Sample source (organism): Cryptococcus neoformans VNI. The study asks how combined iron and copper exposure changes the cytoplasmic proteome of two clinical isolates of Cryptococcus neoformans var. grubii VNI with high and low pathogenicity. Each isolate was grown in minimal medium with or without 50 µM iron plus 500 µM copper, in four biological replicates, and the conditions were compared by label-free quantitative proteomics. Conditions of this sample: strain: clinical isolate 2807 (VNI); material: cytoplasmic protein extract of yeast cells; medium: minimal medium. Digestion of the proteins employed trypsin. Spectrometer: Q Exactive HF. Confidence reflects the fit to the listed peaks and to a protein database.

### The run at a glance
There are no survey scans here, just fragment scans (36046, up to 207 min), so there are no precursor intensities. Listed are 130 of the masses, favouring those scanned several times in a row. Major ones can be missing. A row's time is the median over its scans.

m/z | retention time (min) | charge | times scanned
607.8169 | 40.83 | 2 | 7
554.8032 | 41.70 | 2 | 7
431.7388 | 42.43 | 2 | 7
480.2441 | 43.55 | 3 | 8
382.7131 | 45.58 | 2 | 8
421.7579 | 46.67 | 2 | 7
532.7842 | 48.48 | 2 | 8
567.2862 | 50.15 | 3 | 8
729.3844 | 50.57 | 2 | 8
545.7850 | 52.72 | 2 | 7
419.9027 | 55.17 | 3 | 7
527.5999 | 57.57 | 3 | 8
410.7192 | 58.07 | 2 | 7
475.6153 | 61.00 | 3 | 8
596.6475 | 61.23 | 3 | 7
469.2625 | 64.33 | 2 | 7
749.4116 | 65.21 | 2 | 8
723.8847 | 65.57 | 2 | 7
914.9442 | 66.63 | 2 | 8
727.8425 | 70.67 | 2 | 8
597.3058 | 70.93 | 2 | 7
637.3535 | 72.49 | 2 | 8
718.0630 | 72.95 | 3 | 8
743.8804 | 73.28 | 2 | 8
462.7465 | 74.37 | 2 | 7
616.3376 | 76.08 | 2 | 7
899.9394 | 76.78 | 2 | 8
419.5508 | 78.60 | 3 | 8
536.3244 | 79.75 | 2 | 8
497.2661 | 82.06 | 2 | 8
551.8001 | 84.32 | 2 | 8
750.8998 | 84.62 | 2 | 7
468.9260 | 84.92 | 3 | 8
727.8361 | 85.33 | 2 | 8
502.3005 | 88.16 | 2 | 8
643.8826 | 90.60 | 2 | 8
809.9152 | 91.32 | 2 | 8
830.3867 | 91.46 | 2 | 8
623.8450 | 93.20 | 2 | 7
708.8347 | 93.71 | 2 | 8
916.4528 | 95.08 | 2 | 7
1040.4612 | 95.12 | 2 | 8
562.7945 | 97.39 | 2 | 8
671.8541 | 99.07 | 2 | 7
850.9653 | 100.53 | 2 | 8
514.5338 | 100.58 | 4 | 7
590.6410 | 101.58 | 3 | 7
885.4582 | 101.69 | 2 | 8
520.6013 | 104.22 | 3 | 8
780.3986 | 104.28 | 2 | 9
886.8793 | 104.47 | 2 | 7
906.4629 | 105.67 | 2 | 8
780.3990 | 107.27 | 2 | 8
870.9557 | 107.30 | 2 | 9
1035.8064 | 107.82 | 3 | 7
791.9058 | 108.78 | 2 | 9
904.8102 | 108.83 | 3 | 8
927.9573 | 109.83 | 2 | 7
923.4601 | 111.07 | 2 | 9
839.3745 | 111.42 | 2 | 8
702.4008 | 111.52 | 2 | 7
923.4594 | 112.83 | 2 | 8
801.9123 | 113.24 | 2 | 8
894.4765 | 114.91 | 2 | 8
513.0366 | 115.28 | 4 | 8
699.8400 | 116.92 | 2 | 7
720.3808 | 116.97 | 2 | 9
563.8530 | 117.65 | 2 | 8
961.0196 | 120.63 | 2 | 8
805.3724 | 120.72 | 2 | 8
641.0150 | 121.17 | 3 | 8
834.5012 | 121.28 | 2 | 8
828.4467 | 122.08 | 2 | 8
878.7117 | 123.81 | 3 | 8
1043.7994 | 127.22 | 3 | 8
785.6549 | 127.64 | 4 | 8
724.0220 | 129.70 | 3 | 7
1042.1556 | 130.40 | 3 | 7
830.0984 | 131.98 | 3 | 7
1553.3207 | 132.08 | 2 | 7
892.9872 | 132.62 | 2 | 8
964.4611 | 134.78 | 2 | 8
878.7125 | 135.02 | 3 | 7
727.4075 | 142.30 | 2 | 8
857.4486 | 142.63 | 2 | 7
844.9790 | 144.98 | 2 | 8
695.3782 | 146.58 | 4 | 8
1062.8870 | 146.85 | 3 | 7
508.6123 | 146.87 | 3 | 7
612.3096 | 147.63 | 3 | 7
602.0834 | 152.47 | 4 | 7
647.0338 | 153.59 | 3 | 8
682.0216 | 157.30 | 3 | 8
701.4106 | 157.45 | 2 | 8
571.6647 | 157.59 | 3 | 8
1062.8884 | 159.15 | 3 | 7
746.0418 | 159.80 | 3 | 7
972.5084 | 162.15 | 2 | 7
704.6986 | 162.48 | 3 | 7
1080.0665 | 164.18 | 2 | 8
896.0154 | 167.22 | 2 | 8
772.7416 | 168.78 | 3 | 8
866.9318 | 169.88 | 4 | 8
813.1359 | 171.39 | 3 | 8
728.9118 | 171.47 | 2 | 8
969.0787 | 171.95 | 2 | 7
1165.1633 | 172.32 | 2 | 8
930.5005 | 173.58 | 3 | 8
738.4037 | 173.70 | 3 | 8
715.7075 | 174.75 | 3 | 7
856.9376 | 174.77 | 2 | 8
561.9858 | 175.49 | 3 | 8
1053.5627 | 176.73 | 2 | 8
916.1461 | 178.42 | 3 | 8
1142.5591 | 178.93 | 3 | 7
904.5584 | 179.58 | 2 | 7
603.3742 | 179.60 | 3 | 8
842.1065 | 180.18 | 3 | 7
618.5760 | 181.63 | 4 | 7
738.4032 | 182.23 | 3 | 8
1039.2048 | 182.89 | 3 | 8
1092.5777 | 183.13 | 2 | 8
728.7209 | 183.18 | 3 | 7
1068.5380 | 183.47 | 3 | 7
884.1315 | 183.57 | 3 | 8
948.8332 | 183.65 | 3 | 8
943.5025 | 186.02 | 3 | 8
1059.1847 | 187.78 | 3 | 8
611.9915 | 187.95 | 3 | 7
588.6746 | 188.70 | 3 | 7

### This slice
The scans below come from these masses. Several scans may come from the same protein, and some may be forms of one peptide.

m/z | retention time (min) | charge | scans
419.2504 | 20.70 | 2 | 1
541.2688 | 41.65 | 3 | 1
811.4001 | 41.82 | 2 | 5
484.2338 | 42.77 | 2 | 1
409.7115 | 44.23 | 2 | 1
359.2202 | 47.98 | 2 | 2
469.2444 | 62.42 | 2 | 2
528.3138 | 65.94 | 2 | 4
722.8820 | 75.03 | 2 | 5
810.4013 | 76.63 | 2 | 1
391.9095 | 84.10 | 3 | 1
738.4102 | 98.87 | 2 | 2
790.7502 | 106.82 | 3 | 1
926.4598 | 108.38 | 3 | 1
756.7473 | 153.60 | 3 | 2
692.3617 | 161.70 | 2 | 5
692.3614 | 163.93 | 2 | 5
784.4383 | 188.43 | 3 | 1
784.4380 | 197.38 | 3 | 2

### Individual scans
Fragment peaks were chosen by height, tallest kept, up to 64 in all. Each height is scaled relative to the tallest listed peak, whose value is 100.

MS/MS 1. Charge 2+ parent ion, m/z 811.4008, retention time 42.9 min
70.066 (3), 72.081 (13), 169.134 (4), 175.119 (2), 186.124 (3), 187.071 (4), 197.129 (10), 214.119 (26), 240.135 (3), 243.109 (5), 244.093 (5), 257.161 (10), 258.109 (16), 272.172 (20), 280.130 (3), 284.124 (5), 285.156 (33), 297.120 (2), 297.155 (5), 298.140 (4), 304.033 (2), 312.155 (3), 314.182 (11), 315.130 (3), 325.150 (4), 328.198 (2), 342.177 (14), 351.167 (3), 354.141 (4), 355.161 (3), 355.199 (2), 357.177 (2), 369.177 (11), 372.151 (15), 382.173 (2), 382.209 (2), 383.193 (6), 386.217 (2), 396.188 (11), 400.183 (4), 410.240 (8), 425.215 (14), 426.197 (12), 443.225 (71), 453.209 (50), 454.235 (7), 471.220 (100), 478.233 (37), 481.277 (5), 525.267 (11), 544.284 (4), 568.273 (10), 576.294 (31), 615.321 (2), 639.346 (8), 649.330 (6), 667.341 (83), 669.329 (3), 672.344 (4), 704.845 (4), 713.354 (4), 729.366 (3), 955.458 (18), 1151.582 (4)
Proposed sequence: GGVAGEPVPEGGATGNPR
Confidence in the match: confident
Protein: 2-deoxy-D-gluconate 3-dehydrogenase (CNAG_00126, J9VD96)
Fragment ions: [(175.12, "y1"), (272.17, "y2"), (386.22, "y3"), (544.28, "y5"), (615.32, "y6"), (672.34, "y7"), (729.37, "y8"), (955.46, "y10"), (478.23, "y10++"), (1151.58, "y12"), (576.29, "y12++"), (669.33, "y14++"), (704.85, "y15++"), (214.12, "b3"), (285.16, "b4"), (342.18, "b5"), (471.22, "b6"), (568.27, "b7"), (667.34, "b8"), (453.21, "b6-H2O"), (649.33, "b8-H2O"), (186.12, "a3"), (257.16, "a4"), (314.18, "a5"), (443.23, "a6"), (639.35, "a8"), (169.13, "internal-PV-CO"), (187.07, "internal-GE"), (197.13, "internal-PV"), (244.09, "internal-EGG"), (258.11, "internal-AGE"), (284.12, "internal-GEP"), (315.13, "internal-EGGA"), (355.16, "internal-AGEP"), (357.18, "internal-VAGE"), (383.19, "internal-GEPV"), (70.07, "immonium P"), (72.08, "immonium V")]

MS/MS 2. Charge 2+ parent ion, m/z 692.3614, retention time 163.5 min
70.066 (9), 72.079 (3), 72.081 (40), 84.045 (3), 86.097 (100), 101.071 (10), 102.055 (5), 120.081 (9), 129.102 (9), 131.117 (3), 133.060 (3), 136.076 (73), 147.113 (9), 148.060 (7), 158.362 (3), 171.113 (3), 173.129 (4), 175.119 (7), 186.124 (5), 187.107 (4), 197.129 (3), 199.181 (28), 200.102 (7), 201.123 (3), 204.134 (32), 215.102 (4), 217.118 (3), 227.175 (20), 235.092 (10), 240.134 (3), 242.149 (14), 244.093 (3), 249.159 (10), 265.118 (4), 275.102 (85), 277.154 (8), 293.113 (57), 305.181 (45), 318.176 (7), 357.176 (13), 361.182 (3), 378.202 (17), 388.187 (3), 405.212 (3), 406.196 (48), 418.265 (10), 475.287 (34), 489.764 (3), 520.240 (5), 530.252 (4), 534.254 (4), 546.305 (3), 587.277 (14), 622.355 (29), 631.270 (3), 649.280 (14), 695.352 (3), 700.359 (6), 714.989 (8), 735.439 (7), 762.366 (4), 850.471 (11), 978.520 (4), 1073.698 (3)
Proposed sequence: [+42.0106]-SYLQDLFGLTGK
Confidence in the match: confident
Protein: 2-deoxy-D-gluconate 3-dehydrogenase (CNAG_00126, J9VD96)
Fragment ions: [(147.11, "y1"), (204.13, "y2"), (305.18, "y3"), (418.27, "y4"), (475.29, "y5"), (622.36, "y6"), (735.44, "y7"), (850.47, "y8"), (978.52, "y9"), (489.76, "y9++"), (546.31, "y10++"), (293.11, "b2"), (406.20, "b3"), (534.25, "b4"), (649.28, "b5"), (762.37, "b6"), (129.10, "y1-H2O"), (186.12, "y2-H2O"), (187.11, "y2-NH3"), (275.10, "b2-H2O"), (388.19, "b3-H2O"), (631.27, "b5-H2O"), (102.06, "a1"), (265.12, "a2"), (378.20, "a3"), (171.11, "internal-GL"), (242.15, "internal-LQ"), (244.09, "internal-QD"), (249.16, "internal-YL-CO"), (277.15, "internal-YL"), (357.18, "internal-LQD"), (405.21, "internal-YLQ"), (520.24, "internal-YLQD"), (84.05, "immonium Q-NH3"), (86.10, "immonium L/I"), (101.07, "immonium Q"), (120.08, "immonium F"), (136.08, "immonium Y")]

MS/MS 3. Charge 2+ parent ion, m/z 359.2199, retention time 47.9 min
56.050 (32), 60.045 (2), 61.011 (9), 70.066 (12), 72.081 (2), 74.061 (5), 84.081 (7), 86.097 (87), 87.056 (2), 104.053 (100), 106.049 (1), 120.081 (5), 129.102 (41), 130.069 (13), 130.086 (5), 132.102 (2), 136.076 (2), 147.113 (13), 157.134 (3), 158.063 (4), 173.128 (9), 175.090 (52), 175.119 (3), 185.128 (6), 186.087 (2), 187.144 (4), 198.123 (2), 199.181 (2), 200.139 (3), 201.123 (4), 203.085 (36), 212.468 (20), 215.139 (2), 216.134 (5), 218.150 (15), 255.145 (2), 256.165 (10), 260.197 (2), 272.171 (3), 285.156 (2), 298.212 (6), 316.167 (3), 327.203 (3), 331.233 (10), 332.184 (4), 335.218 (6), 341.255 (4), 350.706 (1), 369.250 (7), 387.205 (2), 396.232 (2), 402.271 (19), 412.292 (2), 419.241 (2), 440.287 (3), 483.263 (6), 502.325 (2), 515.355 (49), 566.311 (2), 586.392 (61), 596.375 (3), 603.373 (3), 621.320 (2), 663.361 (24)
Proposed sequence: MALALAK
Confidence in the match: confident
Protein: 2-deoxy-D-gluconate 3-dehydrogenase (CNAG_00126, J9VD96)
Fragment ions: [(147.11, "y1"), (218.15, "y2"), (331.23, "y3"), (402.27, "y4"), (515.36, "y5"), (586.39, "y6"), (203.09, "b2"), (316.17, "b3"), (387.21, "b4"), (129.10, "y1-H2O"), (130.09, "y1-NH3"), (200.14, "y2-H2O"), (201.12, "y2-NH3"), (175.09, "a2"), (350.71, "prec-NH3++"), (157.13, "internal-AL-CO"), (185.13, "internal-AL"), (256.17, "internal-ALA"), (298.21, "internal-LAL"), (369.25, "internal-ALAL"), (84.08, "immonium K-NH3"), (86.10, "immonium L/I"), (104.05, "immonium M")]

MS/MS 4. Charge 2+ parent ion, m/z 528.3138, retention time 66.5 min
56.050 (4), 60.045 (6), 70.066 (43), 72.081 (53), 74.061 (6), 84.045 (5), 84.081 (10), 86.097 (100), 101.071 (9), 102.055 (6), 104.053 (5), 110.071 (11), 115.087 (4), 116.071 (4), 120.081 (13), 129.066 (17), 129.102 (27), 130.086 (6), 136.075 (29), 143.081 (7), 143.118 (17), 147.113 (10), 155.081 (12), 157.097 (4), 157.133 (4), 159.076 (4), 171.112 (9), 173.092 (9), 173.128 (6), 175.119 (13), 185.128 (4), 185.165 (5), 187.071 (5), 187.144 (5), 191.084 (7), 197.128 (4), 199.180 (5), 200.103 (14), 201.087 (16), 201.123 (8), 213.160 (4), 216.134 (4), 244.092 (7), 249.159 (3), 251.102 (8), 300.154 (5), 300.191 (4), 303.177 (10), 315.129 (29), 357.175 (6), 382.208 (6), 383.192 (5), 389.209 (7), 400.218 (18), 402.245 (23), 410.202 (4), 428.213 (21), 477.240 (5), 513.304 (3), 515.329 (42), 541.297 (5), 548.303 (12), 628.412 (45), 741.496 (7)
Proposed sequence: AGADIILVQR
Confidence in the match: confident
Protein: 2-deoxy-D-gluconate 3-dehydrogenase (CNAG_00126, J9VD96)
Fragment ions: [(175.12, "y1"), (303.18, "y2"), (402.25, "y3"), (515.33, "y4"), (628.41, "y5"), (741.50, "y6"), (129.07, "b2"), (200.10, "b3"), (315.13, "b4"), (428.21, "b5"), (541.30, "b6"), (410.20, "b5-H2O"), (101.07, "a2"), (400.22, "a5"), (513.30, "a6"), (159.08, "internal-AD-CO"), (185.17, "internal-LV-CO"), (187.07, "internal-AD"), (213.16, "internal-LV"), (244.09, "internal-GAD"), (300.15, "internal-ADI"), (357.18, "internal-GADI"), (72.08, "immonium V"), (84.05, "immonium Q-NH3"), (86.10, "immonium L/I")]

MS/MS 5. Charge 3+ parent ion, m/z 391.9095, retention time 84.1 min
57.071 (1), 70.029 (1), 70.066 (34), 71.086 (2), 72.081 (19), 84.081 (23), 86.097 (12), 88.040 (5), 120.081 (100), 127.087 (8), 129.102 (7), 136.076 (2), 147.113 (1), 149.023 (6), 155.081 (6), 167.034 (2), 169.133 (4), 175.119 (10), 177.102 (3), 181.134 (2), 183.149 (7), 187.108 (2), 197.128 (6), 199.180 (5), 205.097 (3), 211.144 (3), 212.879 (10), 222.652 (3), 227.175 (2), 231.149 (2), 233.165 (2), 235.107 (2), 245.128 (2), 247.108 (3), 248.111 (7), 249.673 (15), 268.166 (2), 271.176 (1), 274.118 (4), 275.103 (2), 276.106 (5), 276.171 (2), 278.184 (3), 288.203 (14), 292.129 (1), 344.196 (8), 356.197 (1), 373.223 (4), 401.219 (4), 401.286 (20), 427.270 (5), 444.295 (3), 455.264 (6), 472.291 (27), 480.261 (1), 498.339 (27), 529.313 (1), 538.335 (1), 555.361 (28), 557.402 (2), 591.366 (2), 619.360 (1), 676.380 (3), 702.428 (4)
Proposed sequence: KFPVFGPIIR
Confidence in the match: confident
Protein: Succinate dehydrogenase [ubiquinone] cytochrome b small subunit (CNAG_06723, J9VI58)
Fragment ions: [(175.12, "y1"), (288.20, "y2"), (401.29, "y3"), (498.34, "y4"), (249.67, "y4++"), (555.36, "y5"), (278.18, "y5++"), (702.43, "y6"), (276.17, "b2"), (373.22, "b3"), (472.29, "b4"), (619.36, "b5"), (676.38, "b6"), (271.18, "y2-NH3"), (538.34, "y5-NH3"), (356.20, "b3-NH3"), (455.26, "b4-NH3"), (444.30, "a4"), (591.37, "a5"), (127.09, "internal-GP-CO"), (155.08, "internal-GP"), (169.13, "internal-PV-CO"), (177.10, "internal-FG-CO"), (183.15, "internal-PI-CO"), (197.13, "internal-PV"), (199.18, "internal-II-CO"), (205.10, "internal-FG"), (211.14, "internal-PI"), (227.18, "internal-II"), (245.13, "internal-FP"), (268.17, "internal-GPI"), (344.20, "internal-FPV"), (401.22, "internal-PVFG"), (70.07, "immonium P"), (72.08, "immonium V"), (84.08, "immonium K-NH3"), (86.10, "immonium L/I"), (120.08, "immonium F")]

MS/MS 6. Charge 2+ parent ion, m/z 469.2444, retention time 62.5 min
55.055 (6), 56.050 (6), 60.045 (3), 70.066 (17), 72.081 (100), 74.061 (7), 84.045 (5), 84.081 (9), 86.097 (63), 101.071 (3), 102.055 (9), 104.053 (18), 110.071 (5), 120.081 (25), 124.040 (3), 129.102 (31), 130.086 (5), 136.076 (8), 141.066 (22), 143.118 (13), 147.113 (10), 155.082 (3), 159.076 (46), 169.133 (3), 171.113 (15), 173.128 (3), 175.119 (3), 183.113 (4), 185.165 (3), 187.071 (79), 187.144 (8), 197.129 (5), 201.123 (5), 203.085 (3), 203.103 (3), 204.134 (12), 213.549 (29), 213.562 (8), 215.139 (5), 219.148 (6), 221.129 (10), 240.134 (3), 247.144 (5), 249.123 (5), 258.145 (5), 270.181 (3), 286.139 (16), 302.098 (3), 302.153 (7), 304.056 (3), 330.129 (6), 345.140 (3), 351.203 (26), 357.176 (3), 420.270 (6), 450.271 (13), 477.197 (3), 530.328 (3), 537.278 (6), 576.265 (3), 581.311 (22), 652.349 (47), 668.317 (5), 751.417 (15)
Proposed sequence: GEVAMVFGK
Confidence in the match: confident
Protein: Carboxymethylenebutenolidase (CNAG_00662, J9VHD5)
Fragment ions: [(147.11, "y1"), (204.13, "y2"), (351.20, "y3"), (450.27, "y4"), (581.31, "y5"), (652.35, "y6"), (751.42, "y7"), (187.07, "b2"), (286.14, "b3"), (357.18, "b4"), (129.10, "y1-H2O"), (130.09, "y1-NH3"), (159.08, "a2"), (258.15, "a3"), (143.12, "internal-VA-CO"), (171.11, "internal-VA"), (203.09, "internal-AM"), (219.15, "internal-VF-CO"), (247.14, "internal-VF"), (302.15, "internal-VAM"), (72.08, "immonium V"), (84.05, "immonium E-H2O"), (84.08, "immonium K-NH3"), (102.06, "immonium E"), (104.05, "immonium M"), (120.08, "immonium F")]

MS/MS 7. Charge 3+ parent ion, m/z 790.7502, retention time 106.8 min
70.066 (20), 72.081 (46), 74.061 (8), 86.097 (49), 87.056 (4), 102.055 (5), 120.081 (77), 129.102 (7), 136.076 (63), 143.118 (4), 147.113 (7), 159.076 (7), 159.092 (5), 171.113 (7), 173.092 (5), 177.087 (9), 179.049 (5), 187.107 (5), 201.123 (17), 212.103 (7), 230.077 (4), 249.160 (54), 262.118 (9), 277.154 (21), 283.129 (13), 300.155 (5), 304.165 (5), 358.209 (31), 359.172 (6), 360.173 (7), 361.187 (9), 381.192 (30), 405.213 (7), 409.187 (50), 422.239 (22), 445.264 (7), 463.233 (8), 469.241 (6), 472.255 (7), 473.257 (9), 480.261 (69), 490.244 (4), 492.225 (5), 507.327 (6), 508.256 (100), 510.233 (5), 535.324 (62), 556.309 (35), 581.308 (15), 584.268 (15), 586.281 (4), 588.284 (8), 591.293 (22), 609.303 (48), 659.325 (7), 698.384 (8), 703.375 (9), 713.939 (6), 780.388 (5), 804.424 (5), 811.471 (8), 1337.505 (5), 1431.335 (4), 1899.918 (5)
Proposed sequence: YIPGGPILPGTVNDATTFPTPNK
Confidence in the match: fairly confident
Protein: Succinate dehydrogenase [ubiquinone] cytochrome b small subunit (CNAG_06723, J9VI58)
Fragment ions: [(147.11, "y1"), (74.06, "y1++"), (358.21, "y3"), (556.31, "y5"), (703.38, "y6"), (804.42, "y7"), (780.39, "y15++"), (277.15, "b2"), (698.38, "b7"), (811.47, "b8"), (129.10, "y1-H2O"), (249.16, "a2"), (212.10, "internal-PGG"), (422.24, "internal-PGGPI"), (469.24, "internal-PGTVN"), (535.32, "internal-PGGPIL"), (584.27, "internal-PGTVND"), (70.07, "immonium P"), (72.08, "immonium V"), (86.10, "immonium L/I"), (87.06, "immonium N"), (120.08, "immonium F"), (136.08, "immonium Y")]

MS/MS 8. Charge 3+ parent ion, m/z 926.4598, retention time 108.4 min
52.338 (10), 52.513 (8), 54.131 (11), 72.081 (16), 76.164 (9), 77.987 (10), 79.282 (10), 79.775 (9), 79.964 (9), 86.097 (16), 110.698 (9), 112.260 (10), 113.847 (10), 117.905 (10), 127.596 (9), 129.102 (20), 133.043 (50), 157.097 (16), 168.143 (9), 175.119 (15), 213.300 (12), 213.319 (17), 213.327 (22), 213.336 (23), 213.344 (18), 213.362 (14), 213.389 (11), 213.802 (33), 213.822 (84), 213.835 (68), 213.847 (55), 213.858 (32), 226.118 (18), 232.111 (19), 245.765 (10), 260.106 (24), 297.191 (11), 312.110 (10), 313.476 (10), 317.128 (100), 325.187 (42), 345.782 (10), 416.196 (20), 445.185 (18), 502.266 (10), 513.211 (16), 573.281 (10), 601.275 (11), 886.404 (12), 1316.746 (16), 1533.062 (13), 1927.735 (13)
Proposed sequence: GVC[+57.0215]VNAIAPGYIATDMNEALIADKDR
Confidence in the match: tentative
Protein: 2-deoxy-D-gluconate 3-dehydrogenase (CNAG_00126, J9VD96), if the peptide is right
Fragment ions: [(175.12, "y1"), (157.10, "b2"), (317.13, "b3"), (416.20, "b4"), (601.28, "b6"), (513.21, "b5-NH3"), (129.10, "a2"), (573.28, "a6"), (226.12, "internal-APG"), (445.19, "internal-C[+57.0215]VNA"), (502.27, "internal-PGYIA"), (72.08, "immonium V"), (86.10, "immonium L/I"), (133.04, "immonium C(cam)")]

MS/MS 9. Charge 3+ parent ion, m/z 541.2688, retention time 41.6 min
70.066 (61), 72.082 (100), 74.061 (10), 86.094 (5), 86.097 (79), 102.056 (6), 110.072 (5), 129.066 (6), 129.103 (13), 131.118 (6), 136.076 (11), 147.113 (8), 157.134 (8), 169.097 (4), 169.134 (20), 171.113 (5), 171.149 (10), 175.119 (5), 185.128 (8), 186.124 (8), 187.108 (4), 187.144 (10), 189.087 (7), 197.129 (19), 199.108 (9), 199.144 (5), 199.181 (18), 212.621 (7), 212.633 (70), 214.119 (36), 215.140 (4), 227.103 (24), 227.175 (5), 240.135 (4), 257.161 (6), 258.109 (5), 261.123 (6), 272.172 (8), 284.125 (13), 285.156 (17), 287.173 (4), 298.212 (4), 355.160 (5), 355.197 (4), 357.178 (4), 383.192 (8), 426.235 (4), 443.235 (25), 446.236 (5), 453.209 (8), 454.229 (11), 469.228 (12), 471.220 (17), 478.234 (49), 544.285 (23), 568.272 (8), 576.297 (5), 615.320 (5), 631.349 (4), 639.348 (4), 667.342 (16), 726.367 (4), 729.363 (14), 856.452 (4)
Same neutral mass as scan 1, at another charge. Recurring here: scan 1's b8, y1, y2, y5, y6, y8, y10++ and y12++.
Proposed sequence: GGVAGEPVPEGGATGNPR
Confidence in the match: confident
Protein: 2-deoxy-D-gluconate 3-dehydrogenase (CNAG_00126, J9VD96)
Fragment ions: [(175.12, "y1"), (272.17, "y2"), (443.24, "y4"), (544.29, "y5"), (615.32, "y6"), (729.36, "y8"), (478.23, "y10++"), (576.30, "y12++"), (214.12, "b3"), (285.16, "b4"), (471.22, "b6"), (568.27, "b7"), (667.34, "b8"), (469.23, "y10-H2O++"), (453.21, "b6-H2O"), (186.12, "a3"), (257.16, "a4"), (639.35, "a8"), (129.07, "internal-AG"), (169.13, "internal-PV-CO"), (171.11, "internal-VA"), (197.13, "internal-PV"), (199.11, "internal-EP-CO"), (227.10, "internal-EP"), (258.11, "internal-AGE"), (284.13, "internal-GEP"), (355.16, "internal-AGEP"), (357.18, "internal-VAGE"), (383.19, "internal-GEPV"), (70.07, "immonium P"), (72.08, "immonium V"), (74.06, "immonium T"), (102.06, "immonium E")]

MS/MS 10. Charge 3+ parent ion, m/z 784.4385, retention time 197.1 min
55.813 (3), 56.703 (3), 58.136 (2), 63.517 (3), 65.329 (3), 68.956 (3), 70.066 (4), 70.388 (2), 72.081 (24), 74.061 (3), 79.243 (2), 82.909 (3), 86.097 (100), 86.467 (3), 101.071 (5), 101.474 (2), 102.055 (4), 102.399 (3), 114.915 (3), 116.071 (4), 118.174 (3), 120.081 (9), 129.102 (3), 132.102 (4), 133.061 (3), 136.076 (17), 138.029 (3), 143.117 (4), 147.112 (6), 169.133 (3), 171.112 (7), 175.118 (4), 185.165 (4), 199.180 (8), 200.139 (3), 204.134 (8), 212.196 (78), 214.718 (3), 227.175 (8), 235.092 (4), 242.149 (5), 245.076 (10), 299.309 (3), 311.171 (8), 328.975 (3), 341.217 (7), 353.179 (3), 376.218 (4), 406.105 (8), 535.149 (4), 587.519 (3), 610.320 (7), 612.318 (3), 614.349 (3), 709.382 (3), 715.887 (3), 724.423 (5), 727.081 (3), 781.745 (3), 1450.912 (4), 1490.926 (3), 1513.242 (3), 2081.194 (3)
Proposed sequence: IINISSLVAYQGGLNVVAYSAAK
Confidence in the match: fairly confident
Protein: 2-deoxy-D-gluconate 3-dehydrogenase (CNAG_00126, J9VD96)
Fragment ions: [(147.11, "y1"), (74.06, "y1++"), (376.22, "y4"), (610.32, "y6"), (709.38, "y7"), (227.18, "b2"), (341.22, "b3"), (129.10, "y1-H2O"), (200.14, "y2-H2O"), (724.42, "b7-NH3"), (199.18, "a2"), (143.12, "internal-VA-CO"), (171.11, "internal-VA"), (72.08, "immonium V"), (86.10, "immonium L/I"), (101.07, "immonium Q"), (136.08, "immonium Y")]

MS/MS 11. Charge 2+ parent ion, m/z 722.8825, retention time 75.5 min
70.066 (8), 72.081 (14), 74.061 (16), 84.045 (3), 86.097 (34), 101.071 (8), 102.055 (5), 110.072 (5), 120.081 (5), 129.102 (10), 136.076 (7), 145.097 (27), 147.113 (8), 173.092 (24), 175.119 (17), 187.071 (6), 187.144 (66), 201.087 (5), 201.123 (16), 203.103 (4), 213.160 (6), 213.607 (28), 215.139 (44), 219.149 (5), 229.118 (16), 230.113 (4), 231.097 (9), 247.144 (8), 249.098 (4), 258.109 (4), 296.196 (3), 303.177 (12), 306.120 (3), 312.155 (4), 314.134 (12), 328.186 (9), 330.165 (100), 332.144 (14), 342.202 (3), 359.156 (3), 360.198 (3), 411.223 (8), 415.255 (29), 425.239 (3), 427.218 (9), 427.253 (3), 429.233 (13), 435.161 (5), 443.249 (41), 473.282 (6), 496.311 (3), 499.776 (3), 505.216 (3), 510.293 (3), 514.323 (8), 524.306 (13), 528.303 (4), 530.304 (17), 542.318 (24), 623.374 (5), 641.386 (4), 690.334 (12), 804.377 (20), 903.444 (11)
Proposed sequence: TLDIVVNC[+57.0215]GGIQR
Confidence in the match: confident
Protein: 2-deoxy-D-gluconate 3-dehydrogenase (CNAG_00126, J9VD96)
Fragment ions: [(175.12, "y1"), (303.18, "y2"), (473.28, "y4"), (530.30, "y5"), (690.33, "y6"), (804.38, "y7"), (903.44, "y8"), (215.14, "b2"), (330.17, "b3"), (443.25, "b4"), (542.32, "b5"), (641.39, "b6"), (312.16, "b3-H2O"), (425.24, "b4-H2O"), (524.31, "b5-H2O"), (623.37, "b6-H2O"), (74.06, "a1"), (187.14, "a2"), (415.26, "a4"), (514.32, "a5"), (201.12, "internal-LD-CO"), (213.16, "internal-IV"), (229.12, "internal-LD"), (328.19, "internal-DIV"), (342.20, "internal-LDI"), (427.25, "internal-DIVV"), (72.08, "immonium V"), (84.05, "immonium Q-NH3"), (86.10, "immonium L/I"), (101.07, "immonium Q")]

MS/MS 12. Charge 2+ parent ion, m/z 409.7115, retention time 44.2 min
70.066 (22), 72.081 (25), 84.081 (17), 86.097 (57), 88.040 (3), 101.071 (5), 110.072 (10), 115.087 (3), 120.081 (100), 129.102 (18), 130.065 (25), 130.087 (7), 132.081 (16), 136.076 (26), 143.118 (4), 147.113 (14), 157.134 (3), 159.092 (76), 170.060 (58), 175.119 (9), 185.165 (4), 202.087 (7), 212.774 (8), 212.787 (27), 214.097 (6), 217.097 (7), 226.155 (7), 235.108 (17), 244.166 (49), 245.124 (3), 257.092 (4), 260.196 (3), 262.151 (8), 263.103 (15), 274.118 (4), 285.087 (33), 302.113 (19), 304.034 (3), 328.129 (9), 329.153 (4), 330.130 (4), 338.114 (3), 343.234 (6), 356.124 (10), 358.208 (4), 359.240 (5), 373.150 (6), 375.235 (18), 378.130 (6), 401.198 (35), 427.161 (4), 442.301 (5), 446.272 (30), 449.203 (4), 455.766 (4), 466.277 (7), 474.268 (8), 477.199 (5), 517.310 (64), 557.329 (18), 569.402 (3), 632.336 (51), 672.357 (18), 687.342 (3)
Proposed sequence: WDAALSR
Confidence in the match: confident
Protein: Carboxymethylenebutenolidase (CNAG_00662, J9VHD5)
Fragment ions: [(175.12, "y1"), (262.15, "y2"), (375.24, "y3"), (446.27, "y4"), (517.31, "y5"), (632.34, "y6"), (302.11, "b2"), (373.15, "b3"), (245.12, "y2-NH3"), (358.21, "y3-NH3"), (274.12, "a2"), (401.20, "prec-NH3++"), (86.10, "immonium L/I"), (88.04, "immonium D"), (159.09, "immonium W")]

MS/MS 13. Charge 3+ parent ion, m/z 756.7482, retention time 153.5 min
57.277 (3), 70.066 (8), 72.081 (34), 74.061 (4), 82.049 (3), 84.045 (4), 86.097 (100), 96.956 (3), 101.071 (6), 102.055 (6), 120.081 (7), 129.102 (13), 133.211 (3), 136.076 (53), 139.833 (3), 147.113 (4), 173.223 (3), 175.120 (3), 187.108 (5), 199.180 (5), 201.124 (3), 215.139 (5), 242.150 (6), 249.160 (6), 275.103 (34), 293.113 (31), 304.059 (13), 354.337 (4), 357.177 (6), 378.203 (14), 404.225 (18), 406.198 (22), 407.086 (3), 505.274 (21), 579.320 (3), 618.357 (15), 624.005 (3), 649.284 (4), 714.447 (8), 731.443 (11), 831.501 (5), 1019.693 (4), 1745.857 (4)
Relative to scan 2, this peptide measures about 884.51 Da heavier. Recurring here: scan 2's b2, b3 and b5.
Proposed sequence: [+42.0106]-SYLQDLFGLTGKTALITGATR
Confidence in the match: fairly confident
Protein: 2-deoxy-D-gluconate 3-dehydrogenase (CNAG_00126, J9VD96)
Fragment ions: [(175.12, "y1"), (404.23, "y4"), (505.27, "y5"), (618.36, "y6"), (731.44, "y7"), (293.11, "b2"), (406.20, "b3"), (649.28, "b5"), (275.10, "b2-H2O"), (102.06, "a1"), (378.20, "a3"), (215.14, "internal-LT"), (242.15, "internal-LQ"), (357.18, "internal-LQD"), (74.06, "immonium T"), (84.05, "immonium Q-NH3"), (86.10, "immonium L/I"), (101.07, "immonium Q"), (120.08, "immonium F"), (136.08, "immonium Y")]

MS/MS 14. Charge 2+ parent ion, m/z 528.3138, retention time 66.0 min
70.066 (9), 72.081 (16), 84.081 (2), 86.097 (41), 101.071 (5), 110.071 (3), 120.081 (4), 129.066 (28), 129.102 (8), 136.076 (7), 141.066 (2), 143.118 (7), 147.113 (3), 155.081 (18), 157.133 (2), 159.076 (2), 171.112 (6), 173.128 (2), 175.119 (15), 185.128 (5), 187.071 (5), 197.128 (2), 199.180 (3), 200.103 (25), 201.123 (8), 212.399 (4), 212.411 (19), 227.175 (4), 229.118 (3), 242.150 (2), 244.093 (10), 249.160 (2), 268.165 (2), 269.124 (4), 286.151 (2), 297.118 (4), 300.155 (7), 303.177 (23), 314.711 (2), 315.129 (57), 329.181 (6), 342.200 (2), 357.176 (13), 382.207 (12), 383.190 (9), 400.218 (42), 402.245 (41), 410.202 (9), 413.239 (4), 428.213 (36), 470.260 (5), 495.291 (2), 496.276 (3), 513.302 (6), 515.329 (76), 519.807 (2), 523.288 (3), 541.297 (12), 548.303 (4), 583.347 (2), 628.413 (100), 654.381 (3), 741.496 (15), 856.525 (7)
Same precursor as scan 4 and at about the same time. The peaks in common include scan 4's b5, b6, y1, y2, y3, y4, y5 and y6.
Proposed sequence: AGADIILVQR
Confidence in the match: confident
Protein: 2-deoxy-D-gluconate 3-dehydrogenase (CNAG_00126, J9VD96)
Fragment ions: [(175.12, "y1"), (303.18, "y2"), (402.25, "y3"), (515.33, "y4"), (628.41, "y5"), (314.71, "y5++"), (741.50, "y6"), (856.53, "y7"), (129.07, "b2"), (200.10, "b3"), (315.13, "b4"), (428.21, "b5"), (541.30, "b6"), (654.38, "b7"), (286.15, "y2-NH3"), (297.12, "b4-H2O"), (410.20, "b5-H2O"), (523.29, "b6-H2O"), (101.07, "a2"), (400.22, "a5"), (513.30, "a6"), (159.08, "internal-AD-CO"), (187.07, "internal-AD"), (199.18, "internal-II-CO"), (201.12, "internal-DI-CO"), (227.18, "internal-II"), (229.12, "internal-DI"), (244.09, "internal-GAD"), (300.16, "internal-ADI"), (342.20, "internal-DII"), (357.18, "internal-GADI"), (413.24, "internal-ADII"), (72.08, "immonium V"), (86.10, "immonium L/I")]

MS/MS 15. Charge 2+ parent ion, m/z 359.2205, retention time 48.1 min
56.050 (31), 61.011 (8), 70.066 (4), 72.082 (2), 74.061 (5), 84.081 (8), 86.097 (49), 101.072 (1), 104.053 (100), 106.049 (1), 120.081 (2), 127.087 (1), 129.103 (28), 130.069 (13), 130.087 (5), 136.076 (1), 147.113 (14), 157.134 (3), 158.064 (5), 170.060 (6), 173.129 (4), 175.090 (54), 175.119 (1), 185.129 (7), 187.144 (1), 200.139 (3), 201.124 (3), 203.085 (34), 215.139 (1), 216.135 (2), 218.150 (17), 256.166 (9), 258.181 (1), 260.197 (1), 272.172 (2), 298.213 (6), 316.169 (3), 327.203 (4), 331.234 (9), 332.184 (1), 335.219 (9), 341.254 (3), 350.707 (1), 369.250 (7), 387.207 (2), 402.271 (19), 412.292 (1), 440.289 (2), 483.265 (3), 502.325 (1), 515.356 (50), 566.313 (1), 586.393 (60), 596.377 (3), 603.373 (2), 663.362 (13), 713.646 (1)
The same precursor as scan 3 and at about the same time. Shared peaks include that scan's b3, b4, y1, y2, y3, y4, y5 and y6.
Proposed sequence: MALALAK
Confidence in the match: confident
Protein: 2-deoxy-D-gluconate 3-dehydrogenase (CNAG_00126, J9VD96)
Fragment ions: [(147.11, "y1"), (218.15, "y2"), (331.23, "y3"), (402.27, "y4"), (515.36, "y5"), (258.18, "y5++"), (586.39, "y6"), (203.09, "b2"), (316.17, "b3"), (387.21, "b4"), (129.10, "y1-H2O"), (130.09, "y1-NH3"), (200.14, "y2-H2O"), (201.12, "y2-NH3"), (175.09, "a2"), (350.71, "prec-NH3++"), (157.13, "internal-AL-CO"), (185.13, "internal-AL"), (256.17, "internal-ALA"), (298.21, "internal-LAL"), (369.25, "internal-ALAL"), (84.08, "immonium K-NH3"), (86.10, "immonium L/I"), (104.05, "immonium M")]

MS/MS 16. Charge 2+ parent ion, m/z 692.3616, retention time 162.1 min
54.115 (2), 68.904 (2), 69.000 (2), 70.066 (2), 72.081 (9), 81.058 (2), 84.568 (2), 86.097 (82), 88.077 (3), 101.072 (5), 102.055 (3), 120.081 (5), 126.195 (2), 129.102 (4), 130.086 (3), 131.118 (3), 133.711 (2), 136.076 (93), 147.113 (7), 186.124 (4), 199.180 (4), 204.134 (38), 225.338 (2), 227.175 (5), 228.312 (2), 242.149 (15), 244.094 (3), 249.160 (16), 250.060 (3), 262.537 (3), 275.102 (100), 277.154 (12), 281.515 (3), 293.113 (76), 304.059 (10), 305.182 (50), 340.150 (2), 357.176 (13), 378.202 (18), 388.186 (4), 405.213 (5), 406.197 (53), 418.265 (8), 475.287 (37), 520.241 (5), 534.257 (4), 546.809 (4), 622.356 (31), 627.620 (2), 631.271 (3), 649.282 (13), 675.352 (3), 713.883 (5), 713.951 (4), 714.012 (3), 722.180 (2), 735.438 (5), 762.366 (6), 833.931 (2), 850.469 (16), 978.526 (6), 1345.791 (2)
The same precursor as scan 2. Recurring here: that scan's y2, y3, y4, y5, y6, y7, y8 and y9.
Proposed sequence: [+42.0106]-SYLQDLFGLTGK
Confidence in the match: confident
Protein: 2-deoxy-D-gluconate 3-dehydrogenase (CNAG_00126, J9VD96)
Fragment ions: [(147.11, "y1"), (204.13, "y2"), (305.18, "y3"), (418.27, "y4"), (475.29, "y5"), (622.36, "y6"), (735.44, "y7"), (850.47, "y8"), (978.53, "y9"), (293.11, "b2"), (406.20, "b3"), (534.26, "b4"), (649.28, "b5"), (762.37, "b6"), (129.10, "y1-H2O"), (130.09, "y1-NH3"), (186.12, "y2-H2O"), (275.10, "b2-H2O"), (388.19, "b3-H2O"), (631.27, "b5-H2O"), (102.06, "a1"), (378.20, "a3"), (242.15, "internal-LQ"), (244.09, "internal-QD"), (249.16, "internal-YL-CO"), (277.15, "internal-YL"), (357.18, "internal-LQD"), (405.21, "internal-YLQ"), (520.24, "internal-YLQD"), (86.10, "immonium L/I"), (101.07, "immonium Q"), (120.08, "immonium F"), (136.08, "immonium Y")]

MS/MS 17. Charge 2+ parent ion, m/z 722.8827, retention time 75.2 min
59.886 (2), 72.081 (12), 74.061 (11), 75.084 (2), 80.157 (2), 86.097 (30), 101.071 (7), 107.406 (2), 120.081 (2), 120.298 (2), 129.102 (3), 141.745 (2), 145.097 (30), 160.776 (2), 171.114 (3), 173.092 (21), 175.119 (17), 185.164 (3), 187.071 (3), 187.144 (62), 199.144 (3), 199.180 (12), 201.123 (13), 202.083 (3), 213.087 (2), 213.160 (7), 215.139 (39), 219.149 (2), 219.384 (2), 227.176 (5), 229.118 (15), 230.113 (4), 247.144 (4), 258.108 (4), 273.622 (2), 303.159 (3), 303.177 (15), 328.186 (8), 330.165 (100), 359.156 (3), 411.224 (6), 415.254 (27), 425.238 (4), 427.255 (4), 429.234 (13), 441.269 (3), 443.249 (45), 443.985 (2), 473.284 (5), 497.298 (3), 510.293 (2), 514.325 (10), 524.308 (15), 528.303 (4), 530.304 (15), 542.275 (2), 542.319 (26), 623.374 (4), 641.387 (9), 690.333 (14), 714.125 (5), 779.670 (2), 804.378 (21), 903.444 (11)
The same precursor as scan 11 and at about the same time. Recurring here: scan 11's b6, y1, y2, y4, y5, y6, y7 and y8.
Proposed sequence: TLDIVVNC[+57.0215]GGIQR
Confidence in the match: confident
Protein: 2-deoxy-D-gluconate 3-dehydrogenase (CNAG_00126, J9VD96)
Fragment ions: [(175.12, "y1"), (303.18, "y2"), (473.28, "y4"), (530.30, "y5"), (690.33, "y6"), (804.38, "y7"), (903.44, "y8"), (215.14, "b2"), (330.17, "b3"), (443.25, "b4"), (542.32, "b5"), (641.39, "b6"), (425.24, "b4-H2O"), (524.31, "b5-H2O"), (623.37, "b6-H2O"), (74.06, "a1"), (187.14, "a2"), (415.25, "a4"), (514.33, "a5"), (171.11, "internal-GI"), (185.16, "internal-IV-CO"), (199.14, "internal-VV"), (201.12, "internal-LD-CO"), (213.16, "internal-IV"), (229.12, "internal-LD"), (328.19, "internal-DIV"), (427.26, "internal-DIVV"), (441.27, "internal-LDIV"), (72.08, "immonium V"), (86.10, "immonium L/I"), (101.07, "immonium Q")]

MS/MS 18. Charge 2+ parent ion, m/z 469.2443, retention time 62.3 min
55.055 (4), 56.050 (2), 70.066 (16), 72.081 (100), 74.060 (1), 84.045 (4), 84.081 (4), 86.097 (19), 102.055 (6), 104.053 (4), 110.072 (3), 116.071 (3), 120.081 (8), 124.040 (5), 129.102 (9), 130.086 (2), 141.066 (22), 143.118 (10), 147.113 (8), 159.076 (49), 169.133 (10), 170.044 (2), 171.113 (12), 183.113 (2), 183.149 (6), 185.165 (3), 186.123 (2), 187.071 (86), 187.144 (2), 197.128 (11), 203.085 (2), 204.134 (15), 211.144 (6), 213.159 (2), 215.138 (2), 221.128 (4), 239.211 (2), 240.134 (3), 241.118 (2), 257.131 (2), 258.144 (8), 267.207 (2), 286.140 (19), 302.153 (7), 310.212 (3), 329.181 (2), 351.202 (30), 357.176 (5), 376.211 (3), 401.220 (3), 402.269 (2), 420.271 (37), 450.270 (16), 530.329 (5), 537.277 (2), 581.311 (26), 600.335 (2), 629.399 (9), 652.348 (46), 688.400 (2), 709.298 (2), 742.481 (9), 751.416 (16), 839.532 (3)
Same precursor as scan 6 and at about the same time. Shared peaks include that scan's b4, y1, y2, y3, y4, y5, y6 and y7.
Proposed sequence: GEVAMVFGK
Confidence in the match: confident
Protein: Carboxymethylenebutenolidase (CNAG_00662, J9VHD5)
Fragment ions: [(147.11, "y1"), (204.13, "y2"), (351.20, "y3"), (450.27, "y4"), (581.31, "y5"), (652.35, "y6"), (751.42, "y7"), (376.21, "y7++"), (187.07, "b2"), (286.14, "b3"), (357.18, "b4"), (129.10, "y1-H2O"), (130.09, "y1-NH3"), (186.12, "y2-H2O"), (159.08, "a2"), (258.14, "a3"), (329.18, "a4"), (143.12, "internal-VA-CO"), (171.11, "internal-VA"), (203.09, "internal-AM"), (302.15, "internal-VAM"), (401.22, "internal-VAMV"), (72.08, "immonium V"), (84.05, "immonium E-H2O"), (84.08, "immonium K-NH3"), (102.06, "immonium E"), (104.05, "immonium M"), (120.08, "immonium F")]
Apparently also in the isolation window: VPLVQAALK/2 at m/z 469.81, with b2 197.13, b3 310.21, y4 402.27, y5 530.33, y6 629.40, y7 742.48, y8 839.53

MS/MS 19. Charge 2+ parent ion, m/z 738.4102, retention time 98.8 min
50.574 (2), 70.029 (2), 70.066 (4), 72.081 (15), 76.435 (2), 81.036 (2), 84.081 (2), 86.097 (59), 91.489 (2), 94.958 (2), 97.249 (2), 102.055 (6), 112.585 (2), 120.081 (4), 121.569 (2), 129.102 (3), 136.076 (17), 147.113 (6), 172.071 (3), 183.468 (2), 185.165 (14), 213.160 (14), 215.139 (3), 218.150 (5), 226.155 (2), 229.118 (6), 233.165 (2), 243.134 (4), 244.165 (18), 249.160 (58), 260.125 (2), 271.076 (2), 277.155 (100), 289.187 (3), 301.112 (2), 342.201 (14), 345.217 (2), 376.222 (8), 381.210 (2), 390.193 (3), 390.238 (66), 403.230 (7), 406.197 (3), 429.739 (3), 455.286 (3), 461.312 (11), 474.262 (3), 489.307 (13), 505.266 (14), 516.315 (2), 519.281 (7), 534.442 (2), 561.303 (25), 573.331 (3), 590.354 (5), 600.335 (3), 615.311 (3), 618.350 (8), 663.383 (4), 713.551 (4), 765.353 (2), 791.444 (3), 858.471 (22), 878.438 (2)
Proposed sequence: IYLVEPSLPGYPK
Confidence in the match: confident
Protein: Carboxymethylenebutenolidase (CNAG_00662, J9VHD5)
Fragment ions: [(147.11, "y1"), (244.17, "y2"), (561.30, "y5"), (381.21, "y7++"), (858.47, "y8"), (429.74, "y8++"), (600.34, "y11++"), (277.16, "b2"), (390.24, "b3"), (489.31, "b4"), (618.35, "b5"), (129.10, "y1-H2O"), (226.16, "y2-H2O"), (249.16, "a2"), (461.31, "a4"), (590.35, "a5"), (185.17, "internal-LV-CO"), (213.16, "internal-LV"), (229.12, "internal-VE"), (342.20, "internal-LVE"), (376.22, "internal-YLV"), (505.27, "internal-YLVE"), (615.31, "internal-PSLPGY"), (70.07, "immonium P"), (72.08, "immonium V"), (84.08, "immonium K-NH3"), (86.10, "immonium L/I"), (102.06, "immonium E"), (136.08, "immonium Y")]

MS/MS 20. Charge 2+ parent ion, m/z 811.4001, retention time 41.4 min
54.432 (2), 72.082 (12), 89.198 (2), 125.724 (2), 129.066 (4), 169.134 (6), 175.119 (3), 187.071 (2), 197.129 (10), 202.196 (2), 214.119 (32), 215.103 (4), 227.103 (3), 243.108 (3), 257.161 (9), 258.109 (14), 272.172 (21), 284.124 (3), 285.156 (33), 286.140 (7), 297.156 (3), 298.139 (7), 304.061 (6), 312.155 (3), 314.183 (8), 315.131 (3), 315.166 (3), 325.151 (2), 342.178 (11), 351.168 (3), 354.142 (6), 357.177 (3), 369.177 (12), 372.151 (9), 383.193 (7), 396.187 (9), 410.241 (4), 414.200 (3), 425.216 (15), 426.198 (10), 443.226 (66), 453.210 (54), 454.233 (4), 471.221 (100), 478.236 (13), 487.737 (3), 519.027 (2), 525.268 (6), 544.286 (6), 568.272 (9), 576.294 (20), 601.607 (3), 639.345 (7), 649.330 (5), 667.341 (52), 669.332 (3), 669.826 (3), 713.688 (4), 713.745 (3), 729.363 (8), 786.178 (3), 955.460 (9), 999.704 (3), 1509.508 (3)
Same neutral mass as scan 9, at another charge and at about the same time. Recurring here: scan 9's b7, b8, y1, y2, y5, y8, y10++ and y12++.
Proposed sequence: GGVAGEPVPEGGATGNPR
Confidence in the match: confident
Protein: 2-deoxy-D-gluconate 3-dehydrogenase (CNAG_00126, J9VD96)
Fragment ions: [(175.12, "y1"), (272.17, "y2"), (544.29, "y5"), (729.36, "y8"), (955.46, "y10"), (478.24, "y10++"), (576.29, "y12++"), (669.33, "y14++"), (214.12, "b3"), (285.16, "b4"), (342.18, "b5"), (471.22, "b6"), (568.27, "b7"), (667.34, "b8"), (453.21, "b6-H2O"), (649.33, "b8-H2O"), (257.16, "a4"), (314.18, "a5"), (443.23, "a6"), (639.35, "a8"), (129.07, "internal-AG"), (169.13, "internal-PV-CO"), (187.07, "internal-GE"), (197.13, "internal-PV"), (227.10, "internal-EP"), (258.11, "internal-AGE"), (284.12, "internal-GEP"), (315.13, "internal-EGGA"), (357.18, "internal-VAGE"), (383.19, "internal-GEPV"), (72.08, "immonium V")]

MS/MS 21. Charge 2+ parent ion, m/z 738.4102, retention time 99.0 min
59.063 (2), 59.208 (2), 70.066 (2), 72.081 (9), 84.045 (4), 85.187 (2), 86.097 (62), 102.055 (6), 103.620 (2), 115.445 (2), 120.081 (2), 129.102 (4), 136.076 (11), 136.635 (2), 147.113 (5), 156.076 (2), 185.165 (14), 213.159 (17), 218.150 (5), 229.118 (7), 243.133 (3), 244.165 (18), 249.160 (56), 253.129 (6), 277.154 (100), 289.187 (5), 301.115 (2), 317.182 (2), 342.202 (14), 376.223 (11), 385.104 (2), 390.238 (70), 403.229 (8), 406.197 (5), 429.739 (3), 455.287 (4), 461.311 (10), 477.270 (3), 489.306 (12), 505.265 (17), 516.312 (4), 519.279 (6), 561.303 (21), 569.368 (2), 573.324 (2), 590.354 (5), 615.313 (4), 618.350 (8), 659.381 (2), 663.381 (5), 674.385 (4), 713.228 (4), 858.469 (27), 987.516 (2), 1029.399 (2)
Same precursor as scan 19 and at about the same time. Recurring here: that scan's b3, b4, b5, y1, y2, y5, y8 and y8++.
Proposed sequence: IYLVEPSLPGYPK
Confidence in the match: confident
Protein: Carboxymethylenebutenolidase (CNAG_00662, J9VHD5)
Fragment ions: [(147.11, "y1"), (244.17, "y2"), (561.30, "y5"), (674.39, "y6"), (858.47, "y8"), (429.74, "y8++"), (987.52, "y9"), (277.15, "b2"), (390.24, "b3"), (489.31, "b4"), (618.35, "b5"), (129.10, "y1-H2O"), (249.16, "a2"), (461.31, "a4"), (590.35, "a5"), (185.17, "internal-LV-CO"), (213.16, "internal-LV"), (229.12, "internal-VE"), (342.20, "internal-LVE"), (376.22, "internal-YLV"), (505.27, "internal-YLVE"), (615.31, "internal-PSLPGY"), (70.07, "immonium P"), (72.08, "immonium V"), (84.05, "immonium E-H2O"), (86.10, "immonium L/I"), (102.06, "immonium E"), (136.08, "immonium Y")]

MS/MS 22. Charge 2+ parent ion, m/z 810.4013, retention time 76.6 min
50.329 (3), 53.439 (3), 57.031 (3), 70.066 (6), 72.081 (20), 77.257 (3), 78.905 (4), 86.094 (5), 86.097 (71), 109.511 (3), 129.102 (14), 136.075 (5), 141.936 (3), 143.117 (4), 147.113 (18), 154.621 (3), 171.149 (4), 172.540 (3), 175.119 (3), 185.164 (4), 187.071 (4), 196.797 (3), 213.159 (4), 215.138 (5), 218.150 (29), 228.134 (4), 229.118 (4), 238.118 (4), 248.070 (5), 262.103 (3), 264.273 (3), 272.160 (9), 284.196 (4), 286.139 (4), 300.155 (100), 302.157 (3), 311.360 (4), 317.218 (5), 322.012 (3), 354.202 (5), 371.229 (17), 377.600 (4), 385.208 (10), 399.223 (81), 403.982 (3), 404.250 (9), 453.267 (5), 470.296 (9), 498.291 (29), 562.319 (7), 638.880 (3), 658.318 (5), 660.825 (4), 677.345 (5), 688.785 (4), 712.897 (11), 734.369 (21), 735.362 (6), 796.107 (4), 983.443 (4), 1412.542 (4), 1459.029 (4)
Proposed sequence: ADIVVC[+57.0215]DLGDSASVAK
Confidence in the match: confident
Protein: 2-deoxy-D-gluconate 3-dehydrogenase (CNAG_00126, J9VD96)
Fragment ions: [(147.11, "y1"), (218.15, "y2"), (317.22, "y3"), (404.25, "y4"), (562.32, "y6"), (677.35, "y7"), (734.37, "y8"), (660.83, "y13++"), (187.07, "b2"), (300.16, "b3"), (399.22, "b4"), (498.29, "b5"), (658.32, "b6"), (129.10, "y1-H2O"), (272.16, "a3"), (371.23, "a4"), (470.30, "a5"), (185.16, "internal-IV-CO"), (213.16, "internal-IV"), (229.12, "internal-DI"), (286.14, "internal-DLG"), (72.08, "immonium V"), (86.10, "immonium L/I")]

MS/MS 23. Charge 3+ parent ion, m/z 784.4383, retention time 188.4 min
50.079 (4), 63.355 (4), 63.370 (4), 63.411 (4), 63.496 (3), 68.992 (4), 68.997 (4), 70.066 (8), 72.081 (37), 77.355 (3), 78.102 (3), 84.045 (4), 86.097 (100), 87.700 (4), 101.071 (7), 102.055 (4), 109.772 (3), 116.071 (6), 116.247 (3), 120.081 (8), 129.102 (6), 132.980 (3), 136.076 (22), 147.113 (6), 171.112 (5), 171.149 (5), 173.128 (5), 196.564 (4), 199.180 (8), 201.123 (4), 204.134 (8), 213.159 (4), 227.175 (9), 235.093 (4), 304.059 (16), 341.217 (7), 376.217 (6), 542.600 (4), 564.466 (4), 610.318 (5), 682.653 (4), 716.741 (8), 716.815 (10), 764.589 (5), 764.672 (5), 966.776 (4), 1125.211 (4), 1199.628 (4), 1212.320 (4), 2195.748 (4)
Same precursor as scan 10, but 9 min earlier. The peaks in common include scan 10's b2, b3, y1, y4 and y6.
Proposed sequence: IINISSLVAYQGGLNVVAYSAAK
Confidence in the match: tentative
Protein: 2-deoxy-D-gluconate 3-dehydrogenase (CNAG_00126, J9VD96), if the peptide is right
Fragment ions: [(147.11, "y1"), (376.22, "y4"), (610.32, "y6"), (227.18, "b2"), (341.22, "b3"), (129.10, "y1-H2O"), (201.12, "y2-NH3"), (199.18, "a2"), (171.11, "internal-VA"), (213.16, "internal-LV"), (72.08, "immonium V"), (84.05, "immonium Q-NH3"), (86.10, "immonium L/I"), (101.07, "immonium Q"), (136.08, "immonium Y")]

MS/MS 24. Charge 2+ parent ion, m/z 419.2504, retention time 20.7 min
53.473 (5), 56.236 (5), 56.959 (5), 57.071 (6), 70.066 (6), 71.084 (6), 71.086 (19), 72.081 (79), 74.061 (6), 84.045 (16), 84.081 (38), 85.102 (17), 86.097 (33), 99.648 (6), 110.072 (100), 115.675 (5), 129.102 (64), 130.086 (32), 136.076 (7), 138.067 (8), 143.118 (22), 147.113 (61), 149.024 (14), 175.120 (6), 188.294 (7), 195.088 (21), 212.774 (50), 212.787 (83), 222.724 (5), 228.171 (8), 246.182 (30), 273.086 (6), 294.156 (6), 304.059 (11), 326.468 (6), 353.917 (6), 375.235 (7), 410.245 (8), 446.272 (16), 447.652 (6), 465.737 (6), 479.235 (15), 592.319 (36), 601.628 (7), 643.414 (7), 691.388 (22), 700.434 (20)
Proposed sequence: HGVQGIVK
Confidence in the match: confident
Protein: 2-deoxy-D-gluconate 3-dehydrogenase (CNAG_00126, J9VD96)
Fragment ions: [(147.11, "y1"), (246.18, "y2"), (643.41, "y6"), (700.43, "y7"), (195.09, "b2"), (294.16, "b3"), (479.24, "b5"), (592.32, "b6"), (691.39, "b7"), (129.10, "y1-H2O"), (130.09, "y1-NH3"), (228.17, "y2-H2O"), (410.25, "prec-H2O++"), (72.08, "immonium V"), (84.05, "immonium Q-NH3"), (84.08, "immonium K-NH3"), (86.10, "immonium L/I"), (110.07, "immonium H")]

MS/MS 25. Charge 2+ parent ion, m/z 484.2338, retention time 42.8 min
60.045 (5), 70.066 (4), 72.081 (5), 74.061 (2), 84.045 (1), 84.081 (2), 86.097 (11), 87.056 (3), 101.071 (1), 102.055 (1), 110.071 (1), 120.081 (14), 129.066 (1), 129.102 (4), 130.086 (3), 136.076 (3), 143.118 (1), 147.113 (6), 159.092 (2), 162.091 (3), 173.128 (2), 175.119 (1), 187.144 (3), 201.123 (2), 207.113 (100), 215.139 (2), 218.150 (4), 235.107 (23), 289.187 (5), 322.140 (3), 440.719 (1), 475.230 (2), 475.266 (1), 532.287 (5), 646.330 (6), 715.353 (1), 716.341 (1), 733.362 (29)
Proposed sequence: SFSNGWAAK
Confidence in the match: confident
Protein: 2-deoxy-D-gluconate 3-dehydrogenase (CNAG_00126, J9VD96)
Fragment ions: [(147.11, "y1"), (218.15, "y2"), (289.19, "y3"), (475.27, "y4"), (532.29, "y5"), (646.33, "y6"), (733.36, "y7"), (440.72, "y8++"), (235.11, "b2"), (322.14, "b3"), (129.10, "y1-H2O"), (130.09, "y1-NH3"), (201.12, "y2-NH3"), (715.35, "y7-H2O"), (716.34, "y7-NH3"), (60.05, "a1"), (207.11, "a2"), (475.23, "prec-H2O++"), (84.08, "immonium K-NH3"), (87.06, "immonium N"), (120.08, "immonium F"), (159.09, "immonium W")]

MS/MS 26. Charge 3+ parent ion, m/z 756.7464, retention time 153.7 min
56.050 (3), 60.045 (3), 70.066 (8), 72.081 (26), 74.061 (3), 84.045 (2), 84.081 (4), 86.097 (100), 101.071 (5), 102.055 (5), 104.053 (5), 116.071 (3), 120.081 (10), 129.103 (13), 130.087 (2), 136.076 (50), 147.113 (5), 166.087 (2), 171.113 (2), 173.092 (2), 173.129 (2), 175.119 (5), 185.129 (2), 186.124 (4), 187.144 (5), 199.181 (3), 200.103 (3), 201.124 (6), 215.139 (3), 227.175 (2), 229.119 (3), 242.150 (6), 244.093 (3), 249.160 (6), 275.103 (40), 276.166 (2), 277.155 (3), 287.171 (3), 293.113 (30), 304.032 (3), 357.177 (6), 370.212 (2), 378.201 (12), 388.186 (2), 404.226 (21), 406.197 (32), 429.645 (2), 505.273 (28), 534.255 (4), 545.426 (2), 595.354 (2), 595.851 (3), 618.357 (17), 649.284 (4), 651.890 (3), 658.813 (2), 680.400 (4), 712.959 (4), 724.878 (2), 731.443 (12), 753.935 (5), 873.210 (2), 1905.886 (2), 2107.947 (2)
The same precursor as scan 13 and at about the same time. Recurring here: scan 13's b2, b3, b5, y1, y4, y5, y6 and y7.
Proposed sequence: [+42.0106]-SYLQDLFGLTGKTALITGATR
Confidence in the match: confident
Protein: 2-deoxy-D-gluconate 3-dehydrogenase (CNAG_00126, J9VD96)
Fragment ions: [(175.12, "y1"), (276.17, "y2"), (404.23, "y4"), (505.27, "y5"), (618.36, "y6"), (731.44, "y7"), (595.35, "y12++"), (651.89, "y13++"), (680.40, "y14++"), (753.94, "y15++"), (293.11, "b2"), (406.20, "b3"), (534.26, "b4"), (649.28, "b5"), (275.10, "b2-H2O"), (388.19, "b3-H2O"), (724.88, "b13-H2O++"), (102.06, "a1"), (378.20, "a3"), (171.11, "internal-GL"), (173.09, "internal-TA"), (185.13, "internal-AL"), (186.12, "internal-GK"), (187.14, "internal-LT-CO"), (199.18, "internal-LI-CO"), (201.12, "internal-DL-CO"), (215.14, "internal-LT"), (227.18, "internal-LI"), (229.12, "internal-DL"), (242.15, "internal-LQ"), (244.09, "internal-QD"), (249.16, "internal-YL-CO"), (277.16, "internal-YL"), (287.17, "internal-TGK"), (357.18, "internal-LQD"), (60.05, "immonium S"), (74.06, "immonium T"), (84.05, "immonium Q-NH3"), (84.08, "immonium K-NH3"), (86.10, "immonium L/I"), (101.07, "immonium Q"), (120.08, "immonium F"), (136.08, "immonium Y"), (595.85, "y12++ isotope")]

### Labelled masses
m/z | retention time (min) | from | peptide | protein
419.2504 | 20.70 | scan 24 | HGVQGIVK | 2-deoxy-D-gluconate 3-dehydrogenase (J9VD96)
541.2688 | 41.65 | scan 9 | GGVAGEPVPEGGATGNPR | 2-deoxy-D-gluconate 3-dehydrogenase (J9VD96)
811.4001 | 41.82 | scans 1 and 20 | GGVAGEPVPEGGATGNPR | 2-deoxy-D-gluconate 3-dehydrogenase (J9VD96)
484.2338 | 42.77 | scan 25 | SFSNGWAAK | 2-deoxy-D-gluconate 3-dehydrogenase (J9VD96)
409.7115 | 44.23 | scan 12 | WDAALSR | Carboxymethylenebutenolidase (J9VHD5)
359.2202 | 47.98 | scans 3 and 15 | MALALAK | 2-deoxy-D-gluconate 3-dehydrogenase (J9VD96)
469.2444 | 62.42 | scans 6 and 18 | GEVAMVFGK | Carboxymethylenebutenolidase (J9VHD5)
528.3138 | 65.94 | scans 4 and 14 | AGADIILVQR | 2-deoxy-D-gluconate 3-dehydrogenase (J9VD96)
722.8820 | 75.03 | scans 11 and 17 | TLDIVVNC[+57.0215]GGIQR | 2-deoxy-D-gluconate 3-dehydrogenase (J9VD96)
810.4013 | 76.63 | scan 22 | ADIVVC[+57.0215]DLGDSASVAK | 2-deoxy-D-gluconate 3-dehydrogenase (J9VD96)
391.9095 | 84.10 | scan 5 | KFPVFGPIIR | Succinate dehydrogenase [ubiquinone] cytochrome b small subunit (J9VI58)
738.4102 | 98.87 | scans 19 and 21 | IYLVEPSLPGYPK | Carboxymethylenebutenolidase (J9VHD5)
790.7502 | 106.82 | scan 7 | YIPGGPILPGTVNDATTFPTPNK | Succinate dehydrogenase [ubiquinone] cytochrome b small subunit (J9VI58)
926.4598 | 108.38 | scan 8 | GVC[+57.0215]VNAIAPGYIATDMNEALIADKDR (uncertain) | 2-deoxy-D-gluconate 3-dehydrogenase (J9VD96), if the peptide is right
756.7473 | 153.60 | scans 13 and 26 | [+42.0106]-SYLQDLFGLTGKTALITGATR | 2-deoxy-D-gluconate 3-dehydrogenase (J9VD96)
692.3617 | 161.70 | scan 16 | [+42.0106]-SYLQDLFGLTGK | 2-deoxy-D-gluconate 3-dehydrogenase (J9VD96)
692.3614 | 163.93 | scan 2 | [+42.0106]-SYLQDLFGLTGK | 2-deoxy-D-gluconate 3-dehydrogenase (J9VD96)
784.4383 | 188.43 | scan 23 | IINISSLVAYQGGLNVVAYSAAK (uncertain) | 2-deoxy-D-gluconate 3-dehydrogenase (J9VD96), if the peptide is right
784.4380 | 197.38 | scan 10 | IINISSLVAYQGGLNVVAYSAAK | 2-deoxy-D-gluconate 3-dehydrogenase (J9VD96)

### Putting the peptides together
- Scans 1, 2, 3, 4, 9, 10, 11, 13, 14, 15, 16, 17, 20, 22, 24, 25 and 26: 10 peptides of 2-deoxy-D-gluconate 3-dehydrogenase (CNAG_00126, J9VD96). These scans cover residues 2-22, 28-44, 62-77, 89-101, 140-157 and 162-201 of its 275 residues. Scans 8 and 23 may belong here too.
- Scans 5 and 7: 2 peptides of Succinate dehydrogenase [ubiquinone] cytochrome b small subunit (CNAG_06723, J9VI58). These scans cover residues 54-76 and 139-148 of its 182 residues.
- Scans 6, 12, 18, 19 and 21: 3 peptides of Carboxymethylenebutenolidase (CNAG_00662, J9VHD5). These scans cover residues 23-35, 184-192 and 237-243 of its 275 residues.